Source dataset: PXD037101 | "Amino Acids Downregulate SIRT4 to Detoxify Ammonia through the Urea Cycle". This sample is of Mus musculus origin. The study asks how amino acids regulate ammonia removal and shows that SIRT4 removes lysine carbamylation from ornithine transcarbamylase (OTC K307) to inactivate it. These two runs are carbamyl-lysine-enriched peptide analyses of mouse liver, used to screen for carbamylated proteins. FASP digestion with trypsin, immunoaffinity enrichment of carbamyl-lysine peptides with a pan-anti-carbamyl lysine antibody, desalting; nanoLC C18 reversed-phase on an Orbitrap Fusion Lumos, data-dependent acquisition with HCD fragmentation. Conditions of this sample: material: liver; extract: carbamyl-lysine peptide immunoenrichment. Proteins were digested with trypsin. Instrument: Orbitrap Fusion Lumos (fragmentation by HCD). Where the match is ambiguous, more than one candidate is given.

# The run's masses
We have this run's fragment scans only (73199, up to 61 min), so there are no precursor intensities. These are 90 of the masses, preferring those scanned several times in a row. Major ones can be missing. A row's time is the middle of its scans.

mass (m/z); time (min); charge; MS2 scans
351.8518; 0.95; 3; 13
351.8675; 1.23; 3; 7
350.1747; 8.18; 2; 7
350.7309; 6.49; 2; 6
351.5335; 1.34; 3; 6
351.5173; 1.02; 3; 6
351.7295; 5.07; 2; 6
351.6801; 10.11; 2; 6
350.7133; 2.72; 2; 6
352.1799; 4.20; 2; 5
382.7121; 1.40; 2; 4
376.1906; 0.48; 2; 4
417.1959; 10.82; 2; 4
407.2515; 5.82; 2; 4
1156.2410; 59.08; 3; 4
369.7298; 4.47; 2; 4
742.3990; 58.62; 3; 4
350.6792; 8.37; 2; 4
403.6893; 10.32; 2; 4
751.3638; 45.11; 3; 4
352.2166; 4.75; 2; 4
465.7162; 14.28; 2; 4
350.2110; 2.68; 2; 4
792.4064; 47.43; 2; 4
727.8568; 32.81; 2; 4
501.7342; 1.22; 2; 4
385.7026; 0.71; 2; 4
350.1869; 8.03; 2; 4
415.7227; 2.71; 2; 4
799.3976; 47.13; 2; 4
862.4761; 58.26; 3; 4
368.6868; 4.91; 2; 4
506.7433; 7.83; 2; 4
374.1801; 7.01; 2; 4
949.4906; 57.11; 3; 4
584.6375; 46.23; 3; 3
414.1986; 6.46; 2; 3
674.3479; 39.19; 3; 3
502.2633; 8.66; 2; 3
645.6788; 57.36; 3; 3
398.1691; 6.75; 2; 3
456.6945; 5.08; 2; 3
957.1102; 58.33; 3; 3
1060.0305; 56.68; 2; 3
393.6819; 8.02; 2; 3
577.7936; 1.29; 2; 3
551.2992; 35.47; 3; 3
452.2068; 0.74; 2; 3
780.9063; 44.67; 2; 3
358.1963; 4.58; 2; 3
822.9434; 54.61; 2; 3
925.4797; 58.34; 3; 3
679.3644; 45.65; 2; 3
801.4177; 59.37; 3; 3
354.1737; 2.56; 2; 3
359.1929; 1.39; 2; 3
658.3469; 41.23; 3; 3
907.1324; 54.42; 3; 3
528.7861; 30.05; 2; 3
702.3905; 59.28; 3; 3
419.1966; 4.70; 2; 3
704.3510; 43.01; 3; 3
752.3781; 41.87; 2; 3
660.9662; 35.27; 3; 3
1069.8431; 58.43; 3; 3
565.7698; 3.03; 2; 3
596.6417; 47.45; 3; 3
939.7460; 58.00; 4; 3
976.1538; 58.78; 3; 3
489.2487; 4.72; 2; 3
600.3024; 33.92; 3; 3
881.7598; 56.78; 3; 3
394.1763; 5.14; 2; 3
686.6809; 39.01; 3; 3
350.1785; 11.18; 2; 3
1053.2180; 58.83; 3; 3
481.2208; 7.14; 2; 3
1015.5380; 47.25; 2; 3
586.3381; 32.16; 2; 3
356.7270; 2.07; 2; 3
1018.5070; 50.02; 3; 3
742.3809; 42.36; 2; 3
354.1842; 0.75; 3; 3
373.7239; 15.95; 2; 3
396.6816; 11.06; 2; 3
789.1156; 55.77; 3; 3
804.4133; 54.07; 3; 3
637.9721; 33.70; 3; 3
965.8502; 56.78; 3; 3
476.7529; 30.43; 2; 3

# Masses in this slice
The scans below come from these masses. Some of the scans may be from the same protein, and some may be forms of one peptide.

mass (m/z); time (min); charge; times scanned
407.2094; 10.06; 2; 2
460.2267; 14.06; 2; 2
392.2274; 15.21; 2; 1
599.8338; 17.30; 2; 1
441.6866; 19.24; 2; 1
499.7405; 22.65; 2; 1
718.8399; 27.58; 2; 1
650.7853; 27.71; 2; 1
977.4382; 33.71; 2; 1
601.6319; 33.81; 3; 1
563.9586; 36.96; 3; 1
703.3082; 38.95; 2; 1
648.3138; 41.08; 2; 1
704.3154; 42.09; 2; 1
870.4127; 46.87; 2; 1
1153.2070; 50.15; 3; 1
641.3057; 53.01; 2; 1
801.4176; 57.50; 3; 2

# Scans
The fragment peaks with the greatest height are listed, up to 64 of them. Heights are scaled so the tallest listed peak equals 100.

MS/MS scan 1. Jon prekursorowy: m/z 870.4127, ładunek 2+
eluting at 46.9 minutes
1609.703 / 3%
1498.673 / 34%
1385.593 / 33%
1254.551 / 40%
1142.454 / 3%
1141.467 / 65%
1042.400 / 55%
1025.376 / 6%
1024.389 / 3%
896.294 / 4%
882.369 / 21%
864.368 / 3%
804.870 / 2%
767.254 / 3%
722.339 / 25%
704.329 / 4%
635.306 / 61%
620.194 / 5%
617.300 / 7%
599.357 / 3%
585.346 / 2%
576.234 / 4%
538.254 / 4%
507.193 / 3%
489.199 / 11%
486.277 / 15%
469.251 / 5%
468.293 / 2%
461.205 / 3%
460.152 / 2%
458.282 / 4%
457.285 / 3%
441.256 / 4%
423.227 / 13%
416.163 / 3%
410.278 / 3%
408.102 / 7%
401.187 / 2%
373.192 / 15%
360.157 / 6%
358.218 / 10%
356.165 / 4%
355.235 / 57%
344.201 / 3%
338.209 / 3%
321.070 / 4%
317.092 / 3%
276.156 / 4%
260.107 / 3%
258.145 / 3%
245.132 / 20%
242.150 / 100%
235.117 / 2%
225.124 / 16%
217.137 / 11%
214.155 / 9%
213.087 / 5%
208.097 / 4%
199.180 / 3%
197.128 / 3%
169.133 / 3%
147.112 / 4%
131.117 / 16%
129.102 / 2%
Suggested sequence: IQLMIVC(+57.02)C(+57.02)SPDFEK
ID confidence: 99%
From: Glutathione S-transferase Mu 3 (Gstm3, P19639)
Ion assignments:
1609.703 / 3% = y13-NH3
1498.673 / 34% = y12
1385.593 / 33% = y11
1254.551 / 40% = y10
1142.454 / 3% = none
1141.467 / 65% = y9
1042.400 / 55% = y8
1025.376 / 6% = y8-NH3
1024.389 / 3% = y8-H2O
896.294 / 4% = none
882.369 / 21% = y7
864.368 / 3% = y7-H2O
804.870 / 2% = y13-H2O^2+
767.254 / 3% = none
722.339 / 25% = y6
704.329 / 4% = y6-H2O
635.306 / 61% = y5
620.194 / 5% = none
617.300 / 7% = y5-H2O
599.357 / 3% = b5
585.346 / 2% = none
576.234 / 4% = none
538.254 / 4% = y4
507.193 / 3% = none
489.199 / 11% = internal-PDFE
486.277 / 15% = b4
469.251 / 5% = b4-NH3
468.293 / 2% = none
461.205 / 3% = none
460.152 / 2% = internal-C(+57.02)SPD
458.282 / 4% = a4
457.285 / 3% = internal-LMIV
441.256 / 4% = none
423.227 / 13% = y3
416.163 / 3% = none
410.278 / 3% = none
408.102 / 7% = internal-C(+57.02)C(+57.02)S
401.187 / 2% = none
373.192 / 15% = internal-QLM
360.157 / 6% = internal-PDF
358.218 / 10% = internal-LMI
356.165 / 4% = none
355.235 / 57% = b3
344.201 / 3% = internal-MIV
338.209 / 3% = b3-NH3
321.070 / 4% = internal-C(+57.02)C(+57.02)
317.092 / 3% = none
276.156 / 4% = y2
260.107 / 3% = internal-VC(+57.02)
258.145 / 3% = y2-H2O
245.132 / 20% = internal-LM
242.150 / 100% = b2
235.117 / 2% = none
225.124 / 16% = b2-NH3
217.137 / 11% = internal-LM-CO
214.155 / 9% = a2
213.087 / 5% = internal-PD
208.097 / 4% = none
199.180 / 3% = none
197.128 / 3% = none
169.133 / 3% = none
147.112 / 4% = y1
131.117 / 16% = none
129.102 / 2% = y1-H2O

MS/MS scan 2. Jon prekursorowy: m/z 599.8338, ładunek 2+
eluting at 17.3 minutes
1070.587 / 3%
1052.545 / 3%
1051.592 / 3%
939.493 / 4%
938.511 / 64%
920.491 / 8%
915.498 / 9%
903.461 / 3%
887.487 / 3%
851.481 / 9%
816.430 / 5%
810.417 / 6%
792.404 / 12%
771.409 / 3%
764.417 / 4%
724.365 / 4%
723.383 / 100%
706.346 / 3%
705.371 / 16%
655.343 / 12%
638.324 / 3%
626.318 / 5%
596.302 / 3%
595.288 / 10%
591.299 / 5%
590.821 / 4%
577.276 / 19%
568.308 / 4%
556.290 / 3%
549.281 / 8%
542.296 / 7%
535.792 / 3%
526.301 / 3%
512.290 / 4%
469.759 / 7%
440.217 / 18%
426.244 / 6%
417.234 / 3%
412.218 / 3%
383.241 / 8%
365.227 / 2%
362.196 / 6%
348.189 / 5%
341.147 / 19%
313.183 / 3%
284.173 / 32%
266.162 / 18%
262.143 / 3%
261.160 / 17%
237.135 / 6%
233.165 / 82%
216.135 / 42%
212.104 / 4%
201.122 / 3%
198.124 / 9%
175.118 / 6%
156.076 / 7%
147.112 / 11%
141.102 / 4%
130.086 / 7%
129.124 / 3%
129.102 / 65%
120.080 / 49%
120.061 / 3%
Suggested sequence: FISKPNEVHK
ID confidence: 99%
From: Immunoglobulin heavy constant mu (Ighm, P01872)
Ion assignments:
1070.587 / 3% = none
1052.545 / 3% = b9
1051.592 / 3% = y9
939.493 / 4% = none
938.511 / 64% = y8
920.491 / 8% = y8-H2O
915.498 / 9% = b8
903.461 / 3% = none
887.487 / 3% = none
851.481 / 9% = y7
816.430 / 5% = b7
810.417 / 6% = none
792.404 / 12% = none
771.409 / 3% = none
764.417 / 4% = none
724.365 / 4% = none
723.383 / 100% = y6
706.346 / 3% = y6-NH3
705.371 / 16% = y6-H2O
655.343 / 12% = none
638.324 / 3% = none
626.318 / 5% = y5
596.302 / 3% = none
595.288 / 10% = none
591.299 / 5% = none
590.821 / 4% = parent-H2O^2+
577.276 / 19% = internal-PNEVH
568.308 / 4% = none
556.290 / 3% = none
549.281 / 8% = none
542.296 / 7% = none
535.792 / 3% = none
526.301 / 3% = y9^2+
512.290 / 4% = y4
469.759 / 7% = y8^2+
440.217 / 18% = internal-PNEV
426.244 / 6% = y7^2+
417.234 / 3% = y7-H2O^2+
412.218 / 3% = none
383.241 / 8% = y3
365.227 / 2% = none
362.196 / 6% = y6^2+
348.189 / 5% = b3
341.147 / 19% = internal-PNE
313.183 / 3% = none
284.173 / 32% = y2
266.162 / 18% = y2-H2O
262.143 / 3% = none
261.160 / 17% = b2
237.135 / 6% = internal-VH
233.165 / 82% = a2
216.135 / 42% = internal-SK
212.104 / 4% = internal-PN
201.122 / 3% = internal-IS
198.124 / 9% = internal-SK-H2O
175.118 / 6% = none
156.076 / 7% = none
147.112 / 11% = y1
141.102 / 4% = none
130.086 / 7% = y1-NH3
129.124 / 3% = none
129.102 / 65% = y1-H2O
120.080 / 49% = imm F
120.061 / 3% = none

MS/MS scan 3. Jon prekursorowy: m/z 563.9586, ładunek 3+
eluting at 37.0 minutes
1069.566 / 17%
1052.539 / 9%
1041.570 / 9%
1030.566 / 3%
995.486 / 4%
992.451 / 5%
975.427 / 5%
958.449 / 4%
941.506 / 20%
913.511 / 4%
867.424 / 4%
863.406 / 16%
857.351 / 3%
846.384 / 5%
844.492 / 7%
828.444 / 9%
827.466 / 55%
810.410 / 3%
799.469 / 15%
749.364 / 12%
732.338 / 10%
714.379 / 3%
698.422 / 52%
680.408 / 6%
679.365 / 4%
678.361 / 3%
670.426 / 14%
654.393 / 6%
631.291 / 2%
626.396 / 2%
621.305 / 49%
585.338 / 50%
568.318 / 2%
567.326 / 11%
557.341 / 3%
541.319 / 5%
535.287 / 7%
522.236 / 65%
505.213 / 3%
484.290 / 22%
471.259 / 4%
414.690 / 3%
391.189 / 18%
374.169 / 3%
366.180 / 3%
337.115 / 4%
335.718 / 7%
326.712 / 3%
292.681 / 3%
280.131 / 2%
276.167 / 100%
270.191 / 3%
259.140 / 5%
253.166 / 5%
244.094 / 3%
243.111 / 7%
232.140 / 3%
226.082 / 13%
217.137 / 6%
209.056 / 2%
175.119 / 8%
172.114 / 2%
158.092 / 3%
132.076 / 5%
Suggested sequence: IRVDTLENQVMDTR
ID confidence: 99%
From: Glutathione S-transferase Mu 3 (Gstm3, P19639)
Ion assignments:
1069.566 / 17% = b9
1052.539 / 9% = b9-NH3
1041.570 / 9% = a9
1030.566 / 3% = none
995.486 / 4% = none
992.451 / 5% = y8
975.427 / 5% = y8-NH3
958.449 / 4% = none
941.506 / 20% = b8
913.511 / 4% = a8
867.424 / 4% = none
863.406 / 16% = y7
857.351 / 3% = none
846.384 / 5% = y7-NH3
844.492 / 7% = none
828.444 / 9% = none
827.466 / 55% = b7
810.410 / 3% = none
799.469 / 15% = a7
749.364 / 12% = y6
732.338 / 10% = y6-NH3
714.379 / 3% = none
698.422 / 52% = b6
680.408 / 6% = b6-H2O
679.365 / 4% = none
678.361 / 3% = none
670.426 / 14% = a6
654.393 / 6% = none
631.291 / 2% = none
626.396 / 2% = none
621.305 / 49% = y5
585.338 / 50% = b5
568.318 / 2% = none
567.326 / 11% = b5-H2O
557.341 / 3% = a5
541.319 / 5% = none
535.287 / 7% = b9^2+
522.236 / 65% = y4
505.213 / 3% = y4-NH3
484.290 / 22% = b4
471.259 / 4% = b8^2+
414.690 / 3% = none
391.189 / 18% = none
374.169 / 3% = y3-NH3
366.180 / 3% = y6-H2O^2+
337.115 / 4% = none
335.718 / 7% = none
326.712 / 3% = none
292.681 / 3% = none
280.131 / 2% = none
276.167 / 100% = y2
270.191 / 3% = b2
259.140 / 5% = y2-NH3
253.166 / 5% = b2-NH3
244.094 / 3% = internal-EN
243.111 / 7% = internal-NQ
232.140 / 3% = none
226.082 / 13% = internal-EN-H2O
217.137 / 6% = none
209.056 / 2% = none
175.119 / 8% = y1
172.114 / 2% = none
158.092 / 3% = y1-NH3
132.076 / 5% = none

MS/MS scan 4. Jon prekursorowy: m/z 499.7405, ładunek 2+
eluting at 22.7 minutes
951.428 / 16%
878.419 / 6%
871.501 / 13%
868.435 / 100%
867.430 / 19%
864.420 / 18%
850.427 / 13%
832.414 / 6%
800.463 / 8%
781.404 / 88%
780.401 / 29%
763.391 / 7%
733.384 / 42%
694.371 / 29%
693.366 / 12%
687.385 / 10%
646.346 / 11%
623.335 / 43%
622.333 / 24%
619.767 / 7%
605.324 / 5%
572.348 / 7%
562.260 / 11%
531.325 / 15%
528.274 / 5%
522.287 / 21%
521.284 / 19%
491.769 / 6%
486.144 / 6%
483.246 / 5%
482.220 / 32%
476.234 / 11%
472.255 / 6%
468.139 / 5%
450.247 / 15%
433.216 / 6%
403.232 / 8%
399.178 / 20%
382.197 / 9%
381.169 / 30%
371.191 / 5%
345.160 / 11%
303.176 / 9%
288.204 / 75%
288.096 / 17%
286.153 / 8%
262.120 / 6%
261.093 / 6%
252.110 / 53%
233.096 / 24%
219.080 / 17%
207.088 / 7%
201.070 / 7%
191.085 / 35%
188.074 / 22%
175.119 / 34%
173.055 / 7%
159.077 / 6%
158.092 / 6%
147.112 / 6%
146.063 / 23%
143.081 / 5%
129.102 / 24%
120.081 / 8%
Suggested sequence: MSSATAFQR
ID confidence: 99%
From: Microsomal glutathione S-transferase 1 (Mgst1, Q91VS7)
Ion assignments:
951.428 / 16% = none
878.419 / 6% = none
871.501 / 13% = none
868.435 / 100% = none
867.430 / 19% = y8
864.420 / 18% = none
850.427 / 13% = none
832.414 / 6% = none
800.463 / 8% = none
781.404 / 88% = none
780.401 / 29% = y7
763.391 / 7% = none
733.384 / 42% = none
694.371 / 29% = none
693.366 / 12% = y6
687.385 / 10% = none
646.346 / 11% = none
623.335 / 43% = none
622.333 / 24% = y5
619.767 / 7% = none
605.324 / 5% = none
572.348 / 7% = none
562.260 / 11% = none
531.325 / 15% = none
528.274 / 5% = none
522.287 / 21% = none
521.284 / 19% = y4
491.769 / 6% = none
486.144 / 6% = none
483.246 / 5% = none
482.220 / 32% = none
476.234 / 11% = none
472.255 / 6% = none
468.139 / 5% = none
450.247 / 15% = y3
433.216 / 6% = y3-NH3
403.232 / 8% = none
399.178 / 20% = none
382.197 / 9% = none
381.169 / 30% = none
371.191 / 5% = none
345.160 / 11% = none
303.176 / 9% = y2
288.204 / 75% = none
288.096 / 17% = none
286.153 / 8% = y2-NH3
262.120 / 6% = none
261.093 / 6% = none
252.110 / 53% = none
233.096 / 24% = none
219.080 / 17% = b2
207.088 / 7% = none
201.070 / 7% = b2-H2O
191.085 / 35% = a2
188.074 / 22% = none
175.119 / 34% = y1
173.055 / 7% = none
159.077 / 6% = none
158.092 / 6% = y1-NH3
147.112 / 6% = none
146.063 / 23% = none
143.081 / 5% = none
129.102 / 24% = none
120.081 / 8% = imm F

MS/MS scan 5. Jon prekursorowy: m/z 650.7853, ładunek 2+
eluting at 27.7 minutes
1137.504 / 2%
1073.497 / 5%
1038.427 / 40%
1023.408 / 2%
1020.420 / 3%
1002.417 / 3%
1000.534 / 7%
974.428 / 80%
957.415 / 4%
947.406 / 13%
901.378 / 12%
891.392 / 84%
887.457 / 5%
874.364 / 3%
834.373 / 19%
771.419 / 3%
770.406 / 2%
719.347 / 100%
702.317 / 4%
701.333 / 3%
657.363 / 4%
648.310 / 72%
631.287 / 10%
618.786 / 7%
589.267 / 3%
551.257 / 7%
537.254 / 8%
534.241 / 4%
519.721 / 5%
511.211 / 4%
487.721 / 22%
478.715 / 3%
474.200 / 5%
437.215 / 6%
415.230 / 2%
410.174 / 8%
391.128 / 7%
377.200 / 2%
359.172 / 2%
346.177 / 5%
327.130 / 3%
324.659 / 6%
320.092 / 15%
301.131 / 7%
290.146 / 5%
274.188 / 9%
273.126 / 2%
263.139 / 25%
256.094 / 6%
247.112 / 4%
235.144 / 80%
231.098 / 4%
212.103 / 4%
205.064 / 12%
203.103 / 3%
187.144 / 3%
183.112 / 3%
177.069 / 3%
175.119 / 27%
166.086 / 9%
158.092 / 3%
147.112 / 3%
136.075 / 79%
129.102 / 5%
Suggested sequence: YVM(+15.99)GDAPNFDR
ID confidence: 99%
From: Glutathione S-transferase Mu 3 (Gstm3, P19639)
Ion assignments:
1137.504 / 2% = y10
1073.497 / 5% = y10-CH4SO
1038.427 / 40% = y9
1023.408 / 2% = none
1020.420 / 3% = y9-H2O
1002.417 / 3% = none
1000.534 / 7% = none
974.428 / 80% = y9-CH4SO
957.415 / 4% = none
947.406 / 13% = none
901.378 / 12% = none
891.392 / 84% = y8
887.457 / 5% = none
874.364 / 3% = y8-NH3
834.373 / 19% = y7
771.419 / 3% = none
770.406 / 2% = none
719.347 / 100% = y6
702.317 / 4% = y6-NH3
701.333 / 3% = y6-H2O
657.363 / 4% = none
648.310 / 72% = y5
631.287 / 10% = y5-NH3
618.786 / 7% = parent-CH4SO^2+
589.267 / 3% = none
551.257 / 7% = y4
537.254 / 8% = none
534.241 / 4% = none
519.721 / 5% = y9^2+
511.211 / 4% = y9-NH3^2+
487.721 / 22% = y9-CH4SO^2+
478.715 / 3% = none
474.200 / 5% = internal-PNFD
437.215 / 6% = y3
415.230 / 2% = none
410.174 / 8% = b3
391.128 / 7% = internal-M(+15.99)GDA
377.200 / 2% = none
359.172 / 2% = internal-PNF
346.177 / 5% = b3-CH4SO
327.130 / 3% = none
324.659 / 6% = y5^2+
320.092 / 15% = internal-M(+15.99)GD
301.131 / 7% = none
290.146 / 5% = y2
274.188 / 9% = none
273.126 / 2% = none
263.139 / 25% = b2
256.094 / 6% = none
247.112 / 4% = internal-VM(+15.99)
235.144 / 80% = a2
231.098 / 4% = none
212.103 / 4% = internal-PN
205.064 / 12% = internal-M(+15.99)G
203.103 / 3% = none
187.144 / 3% = none
183.112 / 3% = none
177.069 / 3% = internal-M(+15.99)G-CO
175.119 / 27% = y1
166.086 / 9% = none
158.092 / 3% = y1-NH3
147.112 / 3% = none
136.075 / 79% = imm Y
129.102 / 5% = none

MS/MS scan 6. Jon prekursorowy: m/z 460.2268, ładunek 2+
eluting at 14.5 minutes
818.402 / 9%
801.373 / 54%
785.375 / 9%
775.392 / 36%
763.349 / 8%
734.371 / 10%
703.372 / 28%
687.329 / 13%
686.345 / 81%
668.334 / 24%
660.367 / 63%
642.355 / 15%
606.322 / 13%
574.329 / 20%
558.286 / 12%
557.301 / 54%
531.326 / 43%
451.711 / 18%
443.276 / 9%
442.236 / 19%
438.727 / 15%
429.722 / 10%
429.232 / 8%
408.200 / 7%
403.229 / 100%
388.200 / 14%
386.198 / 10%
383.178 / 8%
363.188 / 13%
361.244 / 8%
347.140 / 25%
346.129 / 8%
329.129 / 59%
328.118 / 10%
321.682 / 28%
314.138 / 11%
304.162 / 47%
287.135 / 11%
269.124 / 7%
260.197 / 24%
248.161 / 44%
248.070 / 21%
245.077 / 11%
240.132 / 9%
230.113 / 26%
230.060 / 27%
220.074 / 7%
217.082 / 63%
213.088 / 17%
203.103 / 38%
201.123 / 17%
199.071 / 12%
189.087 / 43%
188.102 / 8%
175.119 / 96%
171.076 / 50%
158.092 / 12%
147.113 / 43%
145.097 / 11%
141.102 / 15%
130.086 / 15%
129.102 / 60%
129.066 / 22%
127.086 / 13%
Suggested sequence: TDEK(+43.01)VER
ID confidence: 70%
Competing matches: (+43.01)-TDEKVER (prob. 15%)
The doubt is over which residue is modified.
From: Microsomal glutathione S-transferase 1 (Mgst1, Q91VS7)
Ion assignments for the first candidate:
818.402 / 9% = y6
801.373 / 54% = y6-NH3
785.375 / 9% = none
775.392 / 36% = none
763.349 / 8% = none
734.371 / 10% = none
703.372 / 28% = y5
687.329 / 13% = none
686.345 / 81% = y5-NH3
668.334 / 24% = none
660.367 / 63% = none
642.355 / 15% = none
606.322 / 13% = none
574.329 / 20% = y4
558.286 / 12% = none
557.301 / 54% = y4-NH3
531.326 / 43% = none
451.711 / 18% = parent-NH3^2+
443.276 / 9% = none
442.236 / 19% = none
438.727 / 15% = none
429.722 / 10% = none
429.232 / 8% = none
408.200 / 7% = none
403.229 / 100% = y3
388.200 / 14% = none
386.198 / 10% = none
383.178 / 8% = none
363.188 / 13% = none
361.244 / 8% = none
347.140 / 25% = none
346.129 / 8% = b3
329.129 / 59% = none
328.118 / 10% = b3-H2O
321.682 / 28% = none
314.138 / 11% = none
304.162 / 47% = y2
287.135 / 11% = y2-NH3
269.124 / 7% = none
260.197 / 24% = none
248.161 / 44% = none
248.070 / 21% = none
245.077 / 11% = internal-DE
240.132 / 9% = none
230.113 / 26% = none
230.060 / 27% = none
220.074 / 7% = none
217.082 / 63% = b2
213.088 / 17% = none
203.103 / 38% = none
201.123 / 17% = none
199.071 / 12% = b2-H2O
189.087 / 43% = a2
188.102 / 8% = none
175.119 / 96% = y1
171.076 / 50% = none
158.092 / 12% = y1-NH3
147.113 / 43% = none
145.097 / 11% = none
141.102 / 15% = none
130.086 / 15% = none
129.102 / 60% = none
129.066 / 22% = none
127.086 / 13% = none

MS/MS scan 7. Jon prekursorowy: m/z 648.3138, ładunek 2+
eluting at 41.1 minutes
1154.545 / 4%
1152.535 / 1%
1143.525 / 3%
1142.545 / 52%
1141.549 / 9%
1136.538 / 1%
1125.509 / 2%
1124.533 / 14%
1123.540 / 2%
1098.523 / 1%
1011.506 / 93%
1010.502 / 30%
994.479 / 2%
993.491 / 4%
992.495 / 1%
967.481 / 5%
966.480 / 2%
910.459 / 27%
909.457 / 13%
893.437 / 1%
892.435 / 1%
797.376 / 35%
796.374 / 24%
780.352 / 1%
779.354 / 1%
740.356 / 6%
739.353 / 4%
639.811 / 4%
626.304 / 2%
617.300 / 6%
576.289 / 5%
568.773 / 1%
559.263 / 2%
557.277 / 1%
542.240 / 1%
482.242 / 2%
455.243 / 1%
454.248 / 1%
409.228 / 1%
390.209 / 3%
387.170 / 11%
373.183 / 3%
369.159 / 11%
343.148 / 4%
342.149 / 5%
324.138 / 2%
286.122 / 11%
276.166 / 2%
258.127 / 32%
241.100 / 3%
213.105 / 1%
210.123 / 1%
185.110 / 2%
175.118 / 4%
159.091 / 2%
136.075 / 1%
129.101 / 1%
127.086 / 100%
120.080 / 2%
Suggested sequence: (+57.02)-PMTLGYWNTR
ID confidence: 85%
From: Glutathione S-transferase Mu 3 (Gstm3, P19639)
Ion assignments:
1154.545 / 4% = none
1152.535 / 1% = none
1143.525 / 3% = none
1142.545 / 52% = none
1141.549 / 9% = y9
1136.538 / 1% = none
1125.509 / 2% = none
1124.533 / 14% = none
1123.540 / 2% = y9-H2O
1098.523 / 1% = none
1011.506 / 93% = none
1010.502 / 30% = y8
994.479 / 2% = none
993.491 / 4% = none
992.495 / 1% = y8-H2O
967.481 / 5% = none
966.480 / 2% = none
910.459 / 27% = none
909.457 / 13% = y7
893.437 / 1% = y7-NH3 iso1
892.435 / 1% = y7-NH3
797.376 / 35% = none
796.374 / 24% = y6
780.352 / 1% = none
779.354 / 1% = y6-NH3
740.356 / 6% = none
739.353 / 4% = y5
639.811 / 4% = none
626.304 / 2% = none
617.300 / 6% = none
576.289 / 5% = y4
568.773 / 1% = none
559.263 / 2% = y4-NH3
557.277 / 1% = b5
542.240 / 1% = none
482.242 / 2% = b4-H2O
455.243 / 1% = none
454.248 / 1% = none
409.228 / 1% = none
390.209 / 3% = y3
387.170 / 11% = b3
373.183 / 3% = y3-NH3
369.159 / 11% = b3-H2O
343.148 / 4% = none
342.149 / 5% = none
324.138 / 2% = none
286.122 / 11% = b2
276.166 / 2% = y2
258.127 / 32% = a2
241.100 / 3% = none
213.105 / 1% = none
210.123 / 1% = none
185.110 / 2% = none
175.118 / 4% = y1
159.091 / 2% = imm W
136.075 / 1% = imm Y
129.101 / 1% = none
127.086 / 100% = a1
120.080 / 2% = none

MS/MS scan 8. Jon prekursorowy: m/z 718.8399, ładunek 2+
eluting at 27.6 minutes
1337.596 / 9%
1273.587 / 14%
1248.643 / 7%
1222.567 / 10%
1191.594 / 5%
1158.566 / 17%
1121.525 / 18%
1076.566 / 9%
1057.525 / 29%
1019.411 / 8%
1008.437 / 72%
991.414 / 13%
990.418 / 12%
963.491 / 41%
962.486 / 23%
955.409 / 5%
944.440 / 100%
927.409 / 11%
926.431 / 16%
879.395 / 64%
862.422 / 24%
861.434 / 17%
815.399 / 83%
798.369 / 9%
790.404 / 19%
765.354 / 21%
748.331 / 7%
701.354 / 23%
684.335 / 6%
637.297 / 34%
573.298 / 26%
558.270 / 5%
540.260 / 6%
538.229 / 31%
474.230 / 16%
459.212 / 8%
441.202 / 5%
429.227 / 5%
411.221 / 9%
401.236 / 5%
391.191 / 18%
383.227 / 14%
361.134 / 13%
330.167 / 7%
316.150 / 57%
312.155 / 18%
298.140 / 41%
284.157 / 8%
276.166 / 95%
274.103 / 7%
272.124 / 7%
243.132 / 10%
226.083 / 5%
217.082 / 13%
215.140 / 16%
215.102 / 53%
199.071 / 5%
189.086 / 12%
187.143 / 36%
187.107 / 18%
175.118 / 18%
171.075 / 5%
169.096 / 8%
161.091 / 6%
Suggested sequence: VDTLENQVM(+15.99)DTR
ID confidence: 99%
From: Glutathione S-transferase Mu 3 (Gstm3, P19639)
Ion assignments:
1337.596 / 9% = y11
1273.587 / 14% = none
1248.643 / 7% = none
1222.567 / 10% = y10
1191.594 / 5% = none
1158.566 / 17% = y10-CH4SO
1121.525 / 18% = y9
1076.566 / 9% = none
1057.525 / 29% = y9-CH4SO
1019.411 / 8% = none
1008.437 / 72% = y8
991.414 / 13% = y8-NH3
990.418 / 12% = y8-H2O
963.491 / 41% = none
962.486 / 23% = none
955.409 / 5% = none
944.440 / 100% = y8-CH4SO
927.409 / 11% = none
926.431 / 16% = none
879.395 / 64% = y7
862.422 / 24% = none
861.434 / 17% = none
815.399 / 83% = y7-CH4SO
798.369 / 9% = none
790.404 / 19% = none
765.354 / 21% = y6
748.331 / 7% = y6-NH3
701.354 / 23% = y6-CH4SO
684.335 / 6% = none
637.297 / 34% = y5
573.298 / 26% = y5-CH4SO
558.270 / 5% = b5
540.260 / 6% = b5-H2O
538.229 / 31% = y4
474.230 / 16% = y4-CH4SO
459.212 / 8% = none
441.202 / 5% = none
429.227 / 5% = b4
411.221 / 9% = b4-H2O
401.236 / 5% = a4
391.191 / 18% = y3
383.227 / 14% = none
361.134 / 13% = none
330.167 / 7% = internal-DTL
316.150 / 57% = b3
312.155 / 18% = internal-DTL-H2O
298.140 / 41% = b3-H2O
284.157 / 8% = none
276.166 / 95% = y2
274.103 / 7% = none
272.124 / 7% = none
243.132 / 10% = internal-LE
226.083 / 5% = none
217.082 / 13% = internal-DT
215.140 / 16% = internal-TL
215.102 / 53% = b2
199.071 / 5% = internal-DT-H2O
189.086 / 12% = internal-DT-CO
187.143 / 36% = internal-TL-CO
187.107 / 18% = a2
175.118 / 18% = y1
171.075 / 5% = none
169.096 / 8% = none
161.091 / 6% = none

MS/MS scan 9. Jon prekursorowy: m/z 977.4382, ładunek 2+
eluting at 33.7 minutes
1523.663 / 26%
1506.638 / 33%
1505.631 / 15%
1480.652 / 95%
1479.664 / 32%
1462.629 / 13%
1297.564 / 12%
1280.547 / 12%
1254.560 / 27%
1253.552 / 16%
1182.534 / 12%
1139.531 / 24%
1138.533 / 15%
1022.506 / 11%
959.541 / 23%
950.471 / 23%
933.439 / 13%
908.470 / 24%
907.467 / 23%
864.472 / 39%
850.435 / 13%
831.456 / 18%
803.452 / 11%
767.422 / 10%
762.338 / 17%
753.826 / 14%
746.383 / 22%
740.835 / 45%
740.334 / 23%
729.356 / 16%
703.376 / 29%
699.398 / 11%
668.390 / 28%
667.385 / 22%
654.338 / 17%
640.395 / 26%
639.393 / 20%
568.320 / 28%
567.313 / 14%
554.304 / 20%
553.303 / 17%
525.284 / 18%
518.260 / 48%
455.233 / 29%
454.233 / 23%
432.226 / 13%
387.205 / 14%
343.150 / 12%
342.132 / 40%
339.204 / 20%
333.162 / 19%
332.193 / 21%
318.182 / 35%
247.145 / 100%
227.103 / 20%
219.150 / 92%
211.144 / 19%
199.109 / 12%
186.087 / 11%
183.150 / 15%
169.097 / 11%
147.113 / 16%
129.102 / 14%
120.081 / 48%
Suggested sequence: no peptide assigned

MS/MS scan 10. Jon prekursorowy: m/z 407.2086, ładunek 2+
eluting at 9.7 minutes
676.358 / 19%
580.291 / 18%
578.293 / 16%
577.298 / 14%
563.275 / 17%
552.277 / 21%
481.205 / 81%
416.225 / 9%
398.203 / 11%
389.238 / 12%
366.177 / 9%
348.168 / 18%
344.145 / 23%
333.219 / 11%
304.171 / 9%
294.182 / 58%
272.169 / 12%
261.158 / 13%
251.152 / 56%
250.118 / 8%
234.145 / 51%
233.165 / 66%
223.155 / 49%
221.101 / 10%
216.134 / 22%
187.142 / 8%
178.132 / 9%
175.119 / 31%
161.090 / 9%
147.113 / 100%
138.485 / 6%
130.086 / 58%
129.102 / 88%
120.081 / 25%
Suggested sequence: HLDDVSK
ID confidence: 99%
From: Periodic tryptophan protein 2 homolog (Pwp2, Q8BU03)
Ion assignments:
676.358 / 19% = y6
580.291 / 18% = none
578.293 / 16% = none
577.298 / 14% = none
563.275 / 17% = y5
552.277 / 21% = none
481.205 / 81% = b4
416.225 / 9% = none
398.203 / 11% = parent-H2O^2+
389.238 / 12% = none
366.177 / 9% = b3
348.168 / 18% = b3-H2O
344.145 / 23% = internal-LDD
333.219 / 11% = y3
304.171 / 9% = none
294.182 / 58% = none
272.169 / 12% = none
261.158 / 13% = none
251.152 / 56% = b2
250.118 / 8% = none
234.145 / 51% = y2
233.165 / 66% = none
223.155 / 49% = a2
221.101 / 10% = none
216.134 / 22% = y2-H2O
187.142 / 8% = none
178.132 / 9% = none
175.119 / 31% = none
161.090 / 9% = none
147.113 / 100% = y1
138.485 / 6% = none
130.086 / 58% = y1-NH3
129.102 / 88% = y1-H2O
120.081 / 25% = none

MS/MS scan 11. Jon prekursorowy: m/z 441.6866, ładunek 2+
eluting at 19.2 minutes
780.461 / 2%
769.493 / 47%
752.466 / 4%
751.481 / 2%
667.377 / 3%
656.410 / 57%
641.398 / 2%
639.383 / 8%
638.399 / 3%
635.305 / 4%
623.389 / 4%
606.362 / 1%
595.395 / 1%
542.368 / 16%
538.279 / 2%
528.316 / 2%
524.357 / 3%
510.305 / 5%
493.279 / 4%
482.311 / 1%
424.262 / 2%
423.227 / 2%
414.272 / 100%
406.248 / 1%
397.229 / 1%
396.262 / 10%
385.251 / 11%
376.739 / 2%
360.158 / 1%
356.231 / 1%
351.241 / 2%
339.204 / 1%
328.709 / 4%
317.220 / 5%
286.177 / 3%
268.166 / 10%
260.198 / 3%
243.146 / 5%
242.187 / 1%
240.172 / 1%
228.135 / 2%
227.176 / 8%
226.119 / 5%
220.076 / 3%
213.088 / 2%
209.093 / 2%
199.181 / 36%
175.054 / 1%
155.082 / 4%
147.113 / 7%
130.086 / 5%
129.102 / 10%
Suggested sequence: unknown

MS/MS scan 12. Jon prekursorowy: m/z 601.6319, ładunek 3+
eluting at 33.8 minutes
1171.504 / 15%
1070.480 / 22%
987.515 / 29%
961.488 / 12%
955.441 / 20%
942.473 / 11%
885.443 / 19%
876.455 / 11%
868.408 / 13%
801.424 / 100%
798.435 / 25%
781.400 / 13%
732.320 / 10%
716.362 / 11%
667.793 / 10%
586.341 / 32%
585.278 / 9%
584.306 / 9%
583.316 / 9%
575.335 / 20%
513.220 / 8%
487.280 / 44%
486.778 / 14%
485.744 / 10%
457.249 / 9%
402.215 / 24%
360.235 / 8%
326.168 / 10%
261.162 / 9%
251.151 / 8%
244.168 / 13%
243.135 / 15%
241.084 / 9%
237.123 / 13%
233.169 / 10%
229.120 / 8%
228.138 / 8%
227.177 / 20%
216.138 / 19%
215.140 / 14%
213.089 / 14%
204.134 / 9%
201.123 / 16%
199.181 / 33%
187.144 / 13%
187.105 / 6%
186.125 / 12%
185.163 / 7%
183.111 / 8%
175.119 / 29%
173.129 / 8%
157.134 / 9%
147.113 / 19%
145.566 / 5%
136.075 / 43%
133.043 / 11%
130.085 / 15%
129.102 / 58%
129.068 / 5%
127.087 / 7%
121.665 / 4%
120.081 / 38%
Suggested sequence: LLLEYTDSSYEEK(+57.02)R
ID confidence: 75%
From: Glutathione S-transferase Mu 3 (Gstm3, P19639), if the peptide is right
Ion assignments:
1171.504 / 15% = y9
1070.480 / 22% = y8
987.515 / 29% = none
961.488 / 12% = none
955.441 / 20% = y7
942.473 / 11% = none
885.443 / 19% = none
876.455 / 11% = none
868.408 / 13% = y6
801.424 / 100% = none
798.435 / 25% = none
781.400 / 13% = none
732.320 / 10% = y11^2+
716.362 / 11% = none
667.793 / 10% = y10^2+
586.341 / 32% = none
585.278 / 9% = none
584.306 / 9% = none
583.316 / 9% = none
575.335 / 20% = none
513.220 / 8% = none
487.280 / 44% = none
486.778 / 14% = none
485.744 / 10% = none
457.249 / 9% = none
402.215 / 24% = none
360.235 / 8% = y2
326.168 / 10% = none
261.162 / 9% = none
251.151 / 8% = none
244.168 / 13% = none
243.135 / 15% = none
241.084 / 9% = none
237.123 / 13% = none
233.169 / 10% = none
229.120 / 8% = none
228.138 / 8% = none
227.177 / 20% = b2
216.138 / 19% = none
215.140 / 14% = none
213.089 / 14% = none
204.134 / 9% = none
201.123 / 16% = none
199.181 / 33% = a2
187.144 / 13% = none
187.105 / 6% = none
186.125 / 12% = none
185.163 / 7% = none
183.111 / 8% = none
175.119 / 29% = y1
173.129 / 8% = none
157.134 / 9% = none
147.113 / 19% = none
145.566 / 5% = none
136.075 / 43% = imm Y
133.043 / 11% = none
130.085 / 15% = none
129.102 / 58% = none
129.068 / 5% = none
127.087 / 7% = none
121.665 / 4% = none
120.081 / 38% = none

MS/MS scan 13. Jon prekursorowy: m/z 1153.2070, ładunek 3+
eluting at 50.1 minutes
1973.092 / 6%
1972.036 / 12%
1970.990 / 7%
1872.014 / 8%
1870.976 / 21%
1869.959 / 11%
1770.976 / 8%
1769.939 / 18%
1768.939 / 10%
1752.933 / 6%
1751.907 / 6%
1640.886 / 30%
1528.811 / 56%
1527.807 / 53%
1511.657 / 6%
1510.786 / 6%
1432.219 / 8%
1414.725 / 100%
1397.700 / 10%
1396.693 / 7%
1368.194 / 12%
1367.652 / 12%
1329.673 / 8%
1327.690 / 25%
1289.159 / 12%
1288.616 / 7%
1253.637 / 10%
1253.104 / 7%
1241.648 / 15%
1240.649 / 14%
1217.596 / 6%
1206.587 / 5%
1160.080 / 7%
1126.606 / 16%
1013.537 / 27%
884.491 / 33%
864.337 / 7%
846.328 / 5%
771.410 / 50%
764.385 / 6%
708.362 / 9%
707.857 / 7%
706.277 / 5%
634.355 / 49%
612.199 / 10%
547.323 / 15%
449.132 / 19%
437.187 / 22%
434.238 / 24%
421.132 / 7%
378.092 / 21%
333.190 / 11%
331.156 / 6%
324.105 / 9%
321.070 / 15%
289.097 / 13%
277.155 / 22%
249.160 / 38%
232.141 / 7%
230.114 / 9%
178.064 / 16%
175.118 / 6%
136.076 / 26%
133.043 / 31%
Suggested sequence: IYC(+57.02)C(+57.02)GAGTAADTDMTTQLISSNLELHSLTTGR
ID confidence: 99%
From: Proteasome subunit beta type-7 (Psmb7, P70195)
Ion assignments:
1973.092 / 6% = none
1972.036 / 12% = none
1970.990 / 7% = none
1872.014 / 8% = none
1870.976 / 21% = none
1869.959 / 11% = none
1770.976 / 8% = none
1769.939 / 18% = y16 iso1
1768.939 / 10% = y16
1752.933 / 6% = none
1751.907 / 6% = y16-NH3
1640.886 / 30% = y15
1528.811 / 56% = y14 iso1
1527.807 / 53% = y14
1511.657 / 6% = none
1510.786 / 6% = y14-NH3
1432.219 / 8% = none
1414.725 / 100% = y13
1397.700 / 10% = y13-NH3
1396.693 / 7% = y13-H2O
1368.194 / 12% = none
1367.652 / 12% = none
1329.673 / 8% = y25-H2O^2+
1327.690 / 25% = y12
1289.159 / 12% = none
1288.616 / 7% = none
1253.637 / 10% = none
1253.104 / 7% = none
1241.648 / 15% = y11 iso1
1240.649 / 14% = y11
1217.596 / 6% = none
1206.587 / 5% = none
1160.080 / 7% = none
1126.606 / 16% = y10
1013.537 / 27% = y9
884.491 / 33% = y8
864.337 / 7% = none
846.328 / 5% = none
771.410 / 50% = y7
764.385 / 6% = none
708.362 / 9% = y13^2+ iso1
707.857 / 7% = y13^2+
706.277 / 5% = none
634.355 / 49% = y6
612.199 / 10% = none
547.323 / 15% = y5
449.132 / 19% = none
437.187 / 22% = b3
434.238 / 24% = y4
421.132 / 7% = none
378.092 / 21% = internal-C(+57.02)C(+57.02)G
333.190 / 11% = y3
331.156 / 6% = none
324.105 / 9% = none
321.070 / 15% = internal-C(+57.02)C(+57.02)
289.097 / 13% = internal-C(+57.02)GA
277.155 / 22% = b2
249.160 / 38% = a2
232.141 / 7% = y2
230.114 / 9% = internal-TQ
178.064 / 16% = none
175.118 / 6% = y1
136.076 / 26% = imm Y
133.043 / 31% = imm C(cam)

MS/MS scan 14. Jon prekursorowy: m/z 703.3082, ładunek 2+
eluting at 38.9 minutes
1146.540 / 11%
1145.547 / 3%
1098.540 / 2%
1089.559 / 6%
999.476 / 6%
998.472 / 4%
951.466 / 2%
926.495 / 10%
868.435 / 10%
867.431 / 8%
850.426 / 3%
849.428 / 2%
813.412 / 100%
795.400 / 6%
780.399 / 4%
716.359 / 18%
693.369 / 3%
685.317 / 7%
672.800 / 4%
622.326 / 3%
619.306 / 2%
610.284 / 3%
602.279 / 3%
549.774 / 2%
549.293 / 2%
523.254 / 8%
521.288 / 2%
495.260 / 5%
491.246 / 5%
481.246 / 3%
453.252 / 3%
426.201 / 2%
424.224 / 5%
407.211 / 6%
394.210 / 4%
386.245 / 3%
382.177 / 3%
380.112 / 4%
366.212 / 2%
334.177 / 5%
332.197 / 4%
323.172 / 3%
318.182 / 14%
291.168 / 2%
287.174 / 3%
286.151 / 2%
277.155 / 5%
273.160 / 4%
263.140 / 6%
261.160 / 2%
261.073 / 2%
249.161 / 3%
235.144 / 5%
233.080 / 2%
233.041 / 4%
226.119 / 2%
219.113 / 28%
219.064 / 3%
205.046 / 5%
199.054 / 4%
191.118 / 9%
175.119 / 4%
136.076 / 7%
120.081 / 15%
Suggested sequence: no confident match

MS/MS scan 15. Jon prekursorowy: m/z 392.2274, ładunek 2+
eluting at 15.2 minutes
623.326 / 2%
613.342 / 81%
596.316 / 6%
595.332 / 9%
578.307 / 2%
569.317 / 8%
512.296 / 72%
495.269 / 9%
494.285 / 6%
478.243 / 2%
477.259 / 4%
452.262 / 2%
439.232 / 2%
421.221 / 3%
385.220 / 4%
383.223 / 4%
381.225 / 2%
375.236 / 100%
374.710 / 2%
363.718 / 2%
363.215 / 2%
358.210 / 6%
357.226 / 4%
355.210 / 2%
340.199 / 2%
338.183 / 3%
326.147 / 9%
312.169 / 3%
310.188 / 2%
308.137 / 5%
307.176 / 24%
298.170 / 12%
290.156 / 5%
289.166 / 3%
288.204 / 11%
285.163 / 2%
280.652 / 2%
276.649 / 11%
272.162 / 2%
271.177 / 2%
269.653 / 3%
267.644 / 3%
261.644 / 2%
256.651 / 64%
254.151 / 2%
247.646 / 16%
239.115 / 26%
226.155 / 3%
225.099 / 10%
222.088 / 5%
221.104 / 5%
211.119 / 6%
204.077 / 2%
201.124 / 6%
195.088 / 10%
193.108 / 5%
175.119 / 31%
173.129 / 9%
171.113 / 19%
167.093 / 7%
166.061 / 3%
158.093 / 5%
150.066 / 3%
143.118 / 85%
Suggested sequence: GLTHSIR
ID confidence: 99%
From: Glutathione S-transferase Mu 3 (Gstm3, P19639)
Ion assignments:
623.326 / 2% = none
613.342 / 81% = y5
596.316 / 6% = y5-NH3
595.332 / 9% = y5-H2O
578.307 / 2% = none
569.317 / 8% = none
512.296 / 72% = y4
495.269 / 9% = y4-NH3
494.285 / 6% = y4-H2O
478.243 / 2% = b5-H2O
477.259 / 4% = none
452.262 / 2% = none
439.232 / 2% = internal-LTHS
421.221 / 3% = none
385.220 / 4% = none
383.223 / 4% = parent-H2O^2+
381.225 / 2% = none
375.236 / 100% = y3
374.710 / 2% = none
363.718 / 2% = y6^2+
363.215 / 2% = none
358.210 / 6% = y3-NH3
357.226 / 4% = y3-H2O
355.210 / 2% = none
340.199 / 2% = none
338.183 / 3% = internal-HSI
326.147 / 9% = internal-THS
312.169 / 3% = none
310.188 / 2% = none
308.137 / 5% = internal-THS-H2O
307.176 / 24% = y5^2+
298.170 / 12% = y5-H2O^2+
290.156 / 5% = none
289.166 / 3% = none
288.204 / 11% = y2
285.163 / 2% = none
280.652 / 2% = none
276.649 / 11% = none
272.162 / 2% = b3
271.177 / 2% = y2-NH3
269.653 / 3% = none
267.644 / 3% = none
261.644 / 2% = none
256.651 / 64% = y4^2+
254.151 / 2% = b3-H2O
247.646 / 16% = y4-H2O^2+
239.115 / 26% = internal-TH
226.155 / 3% = none
225.099 / 10% = internal-HS
222.088 / 5% = none
221.104 / 5% = internal-TH-H2O
211.119 / 6% = internal-TH-CO
204.077 / 2% = none
201.124 / 6% = internal-SI
195.088 / 10% = none
193.108 / 5% = none
175.119 / 31% = y1
173.129 / 9% = internal-SI-CO
171.113 / 19% = b2
167.093 / 7% = none
166.061 / 3% = none
158.093 / 5% = y1-NH3
150.066 / 3% = none
143.118 / 85% = a2

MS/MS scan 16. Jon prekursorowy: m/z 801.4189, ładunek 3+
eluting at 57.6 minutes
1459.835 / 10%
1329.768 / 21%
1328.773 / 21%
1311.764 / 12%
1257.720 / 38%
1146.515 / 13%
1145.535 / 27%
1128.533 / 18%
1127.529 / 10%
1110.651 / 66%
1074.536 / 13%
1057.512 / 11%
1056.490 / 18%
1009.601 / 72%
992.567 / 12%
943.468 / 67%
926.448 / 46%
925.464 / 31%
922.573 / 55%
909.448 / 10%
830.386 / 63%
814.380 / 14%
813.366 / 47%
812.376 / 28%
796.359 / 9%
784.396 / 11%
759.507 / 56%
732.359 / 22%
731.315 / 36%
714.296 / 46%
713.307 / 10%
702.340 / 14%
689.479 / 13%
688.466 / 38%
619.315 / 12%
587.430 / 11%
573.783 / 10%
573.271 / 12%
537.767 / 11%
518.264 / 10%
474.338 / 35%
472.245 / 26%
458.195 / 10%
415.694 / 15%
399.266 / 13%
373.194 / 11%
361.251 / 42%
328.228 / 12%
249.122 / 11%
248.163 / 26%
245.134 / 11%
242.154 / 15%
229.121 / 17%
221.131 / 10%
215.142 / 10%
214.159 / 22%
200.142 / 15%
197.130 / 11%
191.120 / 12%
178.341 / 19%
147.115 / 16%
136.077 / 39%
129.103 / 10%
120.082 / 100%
Suggested sequence: QLMDNEVLMAFTSYATIILTK
ID confidence: 99%
From: Microsomal glutathione S-transferase 1 (Mgst1, Q91VS7)
Ion assignments:
1459.835 / 10% = none
1329.768 / 21% = y12 iso1
1328.773 / 21% = y12
1311.764 / 12% = none
1257.720 / 38% = y11
1146.515 / 13% = none
1145.535 / 27% = b10
1128.533 / 18% = b10-NH3
1127.529 / 10% = b10-H2O
1110.651 / 66% = y10
1074.536 / 13% = none
1057.512 / 11% = none
1056.490 / 18% = b9-H2O
1009.601 / 72% = y9
992.567 / 12% = y9-NH3
943.468 / 67% = b8
926.448 / 46% = b8-NH3
925.464 / 31% = b8-H2O
922.573 / 55% = y8
909.448 / 10% = none
830.386 / 63% = b7
814.380 / 14% = none
813.366 / 47% = b7-NH3
812.376 / 28% = b7-H2O
796.359 / 9% = none
784.396 / 11% = none
759.507 / 56% = y7
732.359 / 22% = none
731.315 / 36% = b6
714.296 / 46% = b6-NH3
713.307 / 10% = b6-H2O
702.340 / 14% = none
689.479 / 13% = none
688.466 / 38% = y6
619.315 / 12% = none
587.430 / 11% = y5
573.783 / 10% = none
573.271 / 12% = none
537.767 / 11% = none
518.264 / 10% = none
474.338 / 35% = y4
472.245 / 26% = none
458.195 / 10% = internal-DNEV
415.694 / 15% = none
399.266 / 13% = internal-ATII
373.194 / 11% = b3
361.251 / 42% = y3
328.228 / 12% = internal-TII
249.122 / 11% = none
248.163 / 26% = y2
245.134 / 11% = internal-LM
242.154 / 15% = b2
229.121 / 17% = internal-EV
221.131 / 10% = none
215.142 / 10% = internal-TI
214.159 / 22% = a2
200.142 / 15% = none
197.130 / 11% = internal-TI-H2O
191.120 / 12% = none
178.341 / 19% = none
147.115 / 16% = y1
136.077 / 39% = imm Y
129.103 / 10% = y1-H2O
120.082 / 100% = imm F

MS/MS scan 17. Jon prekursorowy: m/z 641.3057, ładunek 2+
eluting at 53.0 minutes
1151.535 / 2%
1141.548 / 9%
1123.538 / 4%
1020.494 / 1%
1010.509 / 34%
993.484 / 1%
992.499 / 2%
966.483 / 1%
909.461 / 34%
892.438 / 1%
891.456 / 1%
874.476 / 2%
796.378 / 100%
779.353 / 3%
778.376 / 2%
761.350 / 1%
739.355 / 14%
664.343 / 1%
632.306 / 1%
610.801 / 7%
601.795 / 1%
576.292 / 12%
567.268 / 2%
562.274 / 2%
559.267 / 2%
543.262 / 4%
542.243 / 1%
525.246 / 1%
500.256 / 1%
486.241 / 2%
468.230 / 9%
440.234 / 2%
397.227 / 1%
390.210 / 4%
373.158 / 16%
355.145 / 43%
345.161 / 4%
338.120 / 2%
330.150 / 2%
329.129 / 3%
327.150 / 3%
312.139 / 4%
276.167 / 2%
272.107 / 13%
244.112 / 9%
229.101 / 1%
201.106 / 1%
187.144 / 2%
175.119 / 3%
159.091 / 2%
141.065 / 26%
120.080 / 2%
Compared with scan 7, the neutral mass is about 14.02 Da lighter. Shared peaks include that scan's y2, y3, y4, y5, y6, y7, y8 and y9. Shifted by that mass: that scan's b2 to 272.107, b3 to 373.158, b5 to 543.262.
Suggested sequence: (+43.01)-PMTLGYWNTR
ID confidence: 80%
From: Glutathione S-transferase Mu 3 (Gstm3, P19639), if the peptide is right
Ion assignments:
1151.535 / 2% = none
1141.548 / 9% = y9
1123.538 / 4% = y9-H2O
1020.494 / 1% = none
1010.509 / 34% = y8
993.484 / 1% = y8-NH3
992.499 / 2% = y8-H2O
966.483 / 1% = none
909.461 / 34% = y7
892.438 / 1% = y7-NH3
891.456 / 1% = y7-H2O
874.476 / 2% = none
796.378 / 100% = y6
779.353 / 3% = y6-NH3
778.376 / 2% = none
761.350 / 1% = none
739.355 / 14% = y5
664.343 / 1% = none
632.306 / 1% = parent-H2O^2+
610.801 / 7% = none
601.795 / 1% = none
576.292 / 12% = y4
567.268 / 2% = none
562.274 / 2% = y9-H2O^2+
559.267 / 2% = y4-NH3
543.262 / 4% = b5
542.243 / 1% = none
525.246 / 1% = b5-H2O
500.256 / 1% = none
486.241 / 2% = b4
468.230 / 9% = b4-H2O
440.234 / 2% = none
397.227 / 1% = none
390.210 / 4% = y3
373.158 / 16% = b3
355.145 / 43% = b3-H2O
345.161 / 4% = a3
338.120 / 2% = none
330.150 / 2% = none
329.129 / 3% = none
327.150 / 3% = none
312.139 / 4% = none
276.167 / 2% = y2
272.107 / 13% = b2
244.112 / 9% = a2
229.101 / 1% = none
201.106 / 1% = none
187.144 / 2% = none
175.119 / 3% = y1
159.091 / 2% = imm W
141.065 / 26% = b1
120.080 / 2% = none

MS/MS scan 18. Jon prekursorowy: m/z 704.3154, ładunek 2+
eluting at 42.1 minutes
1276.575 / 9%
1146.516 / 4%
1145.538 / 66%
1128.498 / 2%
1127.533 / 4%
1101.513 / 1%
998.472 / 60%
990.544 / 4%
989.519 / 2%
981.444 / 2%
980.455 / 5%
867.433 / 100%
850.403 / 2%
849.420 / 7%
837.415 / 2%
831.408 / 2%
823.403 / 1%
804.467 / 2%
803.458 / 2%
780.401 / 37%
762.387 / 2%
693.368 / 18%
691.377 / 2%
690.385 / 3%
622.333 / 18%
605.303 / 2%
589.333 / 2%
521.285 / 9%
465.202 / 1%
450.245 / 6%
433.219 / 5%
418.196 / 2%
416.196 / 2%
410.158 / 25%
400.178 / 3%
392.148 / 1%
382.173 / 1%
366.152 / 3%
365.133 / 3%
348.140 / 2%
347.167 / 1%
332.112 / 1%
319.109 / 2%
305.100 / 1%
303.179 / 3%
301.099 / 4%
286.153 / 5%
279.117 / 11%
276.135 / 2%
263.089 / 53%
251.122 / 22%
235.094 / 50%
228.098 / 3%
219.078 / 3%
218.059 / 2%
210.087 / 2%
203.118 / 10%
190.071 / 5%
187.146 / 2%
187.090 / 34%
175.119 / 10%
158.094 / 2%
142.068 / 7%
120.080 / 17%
Against scan 4, this peptide measures about 409.15 Da heavier. Shared peaks include scan 4's y1, y2, y3, y4, y5, y6, y7 and y8.
Suggested sequence: MMFMSSATAFQR
ID confidence: 99%
From: Microsomal glutathione S-transferase 1 (Mgst1, Q91VS7)
Ion assignments:
1276.575 / 9% = y11
1146.516 / 4% = none
1145.538 / 66% = y10
1128.498 / 2% = none
1127.533 / 4% = y10-H2O
1101.513 / 1% = none
998.472 / 60% = y9
990.544 / 4% = none
989.519 / 2% = none
981.444 / 2% = y9-NH3
980.455 / 5% = y9-H2O
867.433 / 100% = y8
850.403 / 2% = y8-NH3
849.420 / 7% = y8-H2O
837.415 / 2% = none
831.408 / 2% = none
823.403 / 1% = none
804.467 / 2% = none
803.458 / 2% = none
780.401 / 37% = y7
762.387 / 2% = y7-H2O
693.368 / 18% = y6
691.377 / 2% = none
690.385 / 3% = none
622.333 / 18% = y5
605.303 / 2% = y5-NH3
589.333 / 2% = none
521.285 / 9% = y4
465.202 / 1% = none
450.245 / 6% = y3
433.219 / 5% = y3-NH3
418.196 / 2% = none
416.196 / 2% = none
410.158 / 25% = b3
400.178 / 3% = none
392.148 / 1% = b3-H2O
382.173 / 1% = none
366.152 / 3% = internal-FMS
365.133 / 3% = none
348.140 / 2% = internal-FMS-H2O
347.167 / 1% = none
332.112 / 1% = none
319.109 / 2% = none
305.100 / 1% = none
303.179 / 3% = y2
301.099 / 4% = none
286.153 / 5% = y2-NH3
279.117 / 11% = internal-MF
276.135 / 2% = internal-FQ
263.089 / 53% = b2
251.122 / 22% = internal-MF-CO
235.094 / 50% = a2
228.098 / 3% = none
219.078 / 3% = internal-MS
218.059 / 2% = none
210.087 / 2% = none
203.118 / 10% = none
190.071 / 5% = none
187.146 / 2% = none
187.090 / 34% = none
175.119 / 10% = y1
158.094 / 2% = y1-NH3
142.068 / 7% = none
120.080 / 17% = imm F

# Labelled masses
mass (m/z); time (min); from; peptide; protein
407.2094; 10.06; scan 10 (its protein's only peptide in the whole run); HLDDVSK; Pwp2 (rests on one peptide)
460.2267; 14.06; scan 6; TDEK(+43.01)VER (site uncertain); Mgst1
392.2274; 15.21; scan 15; GLTHSIR; Gstm3
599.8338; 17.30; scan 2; FISKPNEVHK; Ighm
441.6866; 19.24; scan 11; no label; -
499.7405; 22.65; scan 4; MSSATAFQR; Mgst1
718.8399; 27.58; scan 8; VDTLENQVM(+15.99)DTR; Gstm3
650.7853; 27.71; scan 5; YVM(+15.99)GDAPNFDR; Gstm3
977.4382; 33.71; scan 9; no label; -
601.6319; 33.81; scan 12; LLLEYTDSSYEEK(+57.02)R (uncertain); Gstm3, if the peptide is right
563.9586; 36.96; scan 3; IRVDTLENQVMDTR; Gstm3
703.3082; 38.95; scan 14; no label; -
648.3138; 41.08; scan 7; (+57.02)-PMTLGYWNTR; Gstm3
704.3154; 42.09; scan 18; MMFMSSATAFQR; Mgst1
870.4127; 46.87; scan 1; IQLMIVC(+57.02)C(+57.02)SPDFEK; Gstm3
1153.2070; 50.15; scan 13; IYC(+57.02)C(+57.02)GAGTAADTDMTTQLISSNLELHSLTTGR; Psmb7
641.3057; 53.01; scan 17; (+43.01)-PMTLGYWNTR (uncertain); Gstm3, if the peptide is right
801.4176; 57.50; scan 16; QLMDNEVLMAFTSYATIILTK; Mgst1

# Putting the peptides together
- Scans 1, 3, 5, 7, 8 and 15: 6 peptides of Glutathione S-transferase Mu 3 (Gstm3, P19639). These scans cover residues 2-18, 33-43 and 95-122 of its 218 residues. Scans 12 and 17 may belong here too.
- Scans 4, 6, 16 and 18: 4 peptides of Microsomal glutathione S-transferase 1 (Mgst1, Q91VS7). These scans cover residues 6-38 and 65-71 of its 155 residues.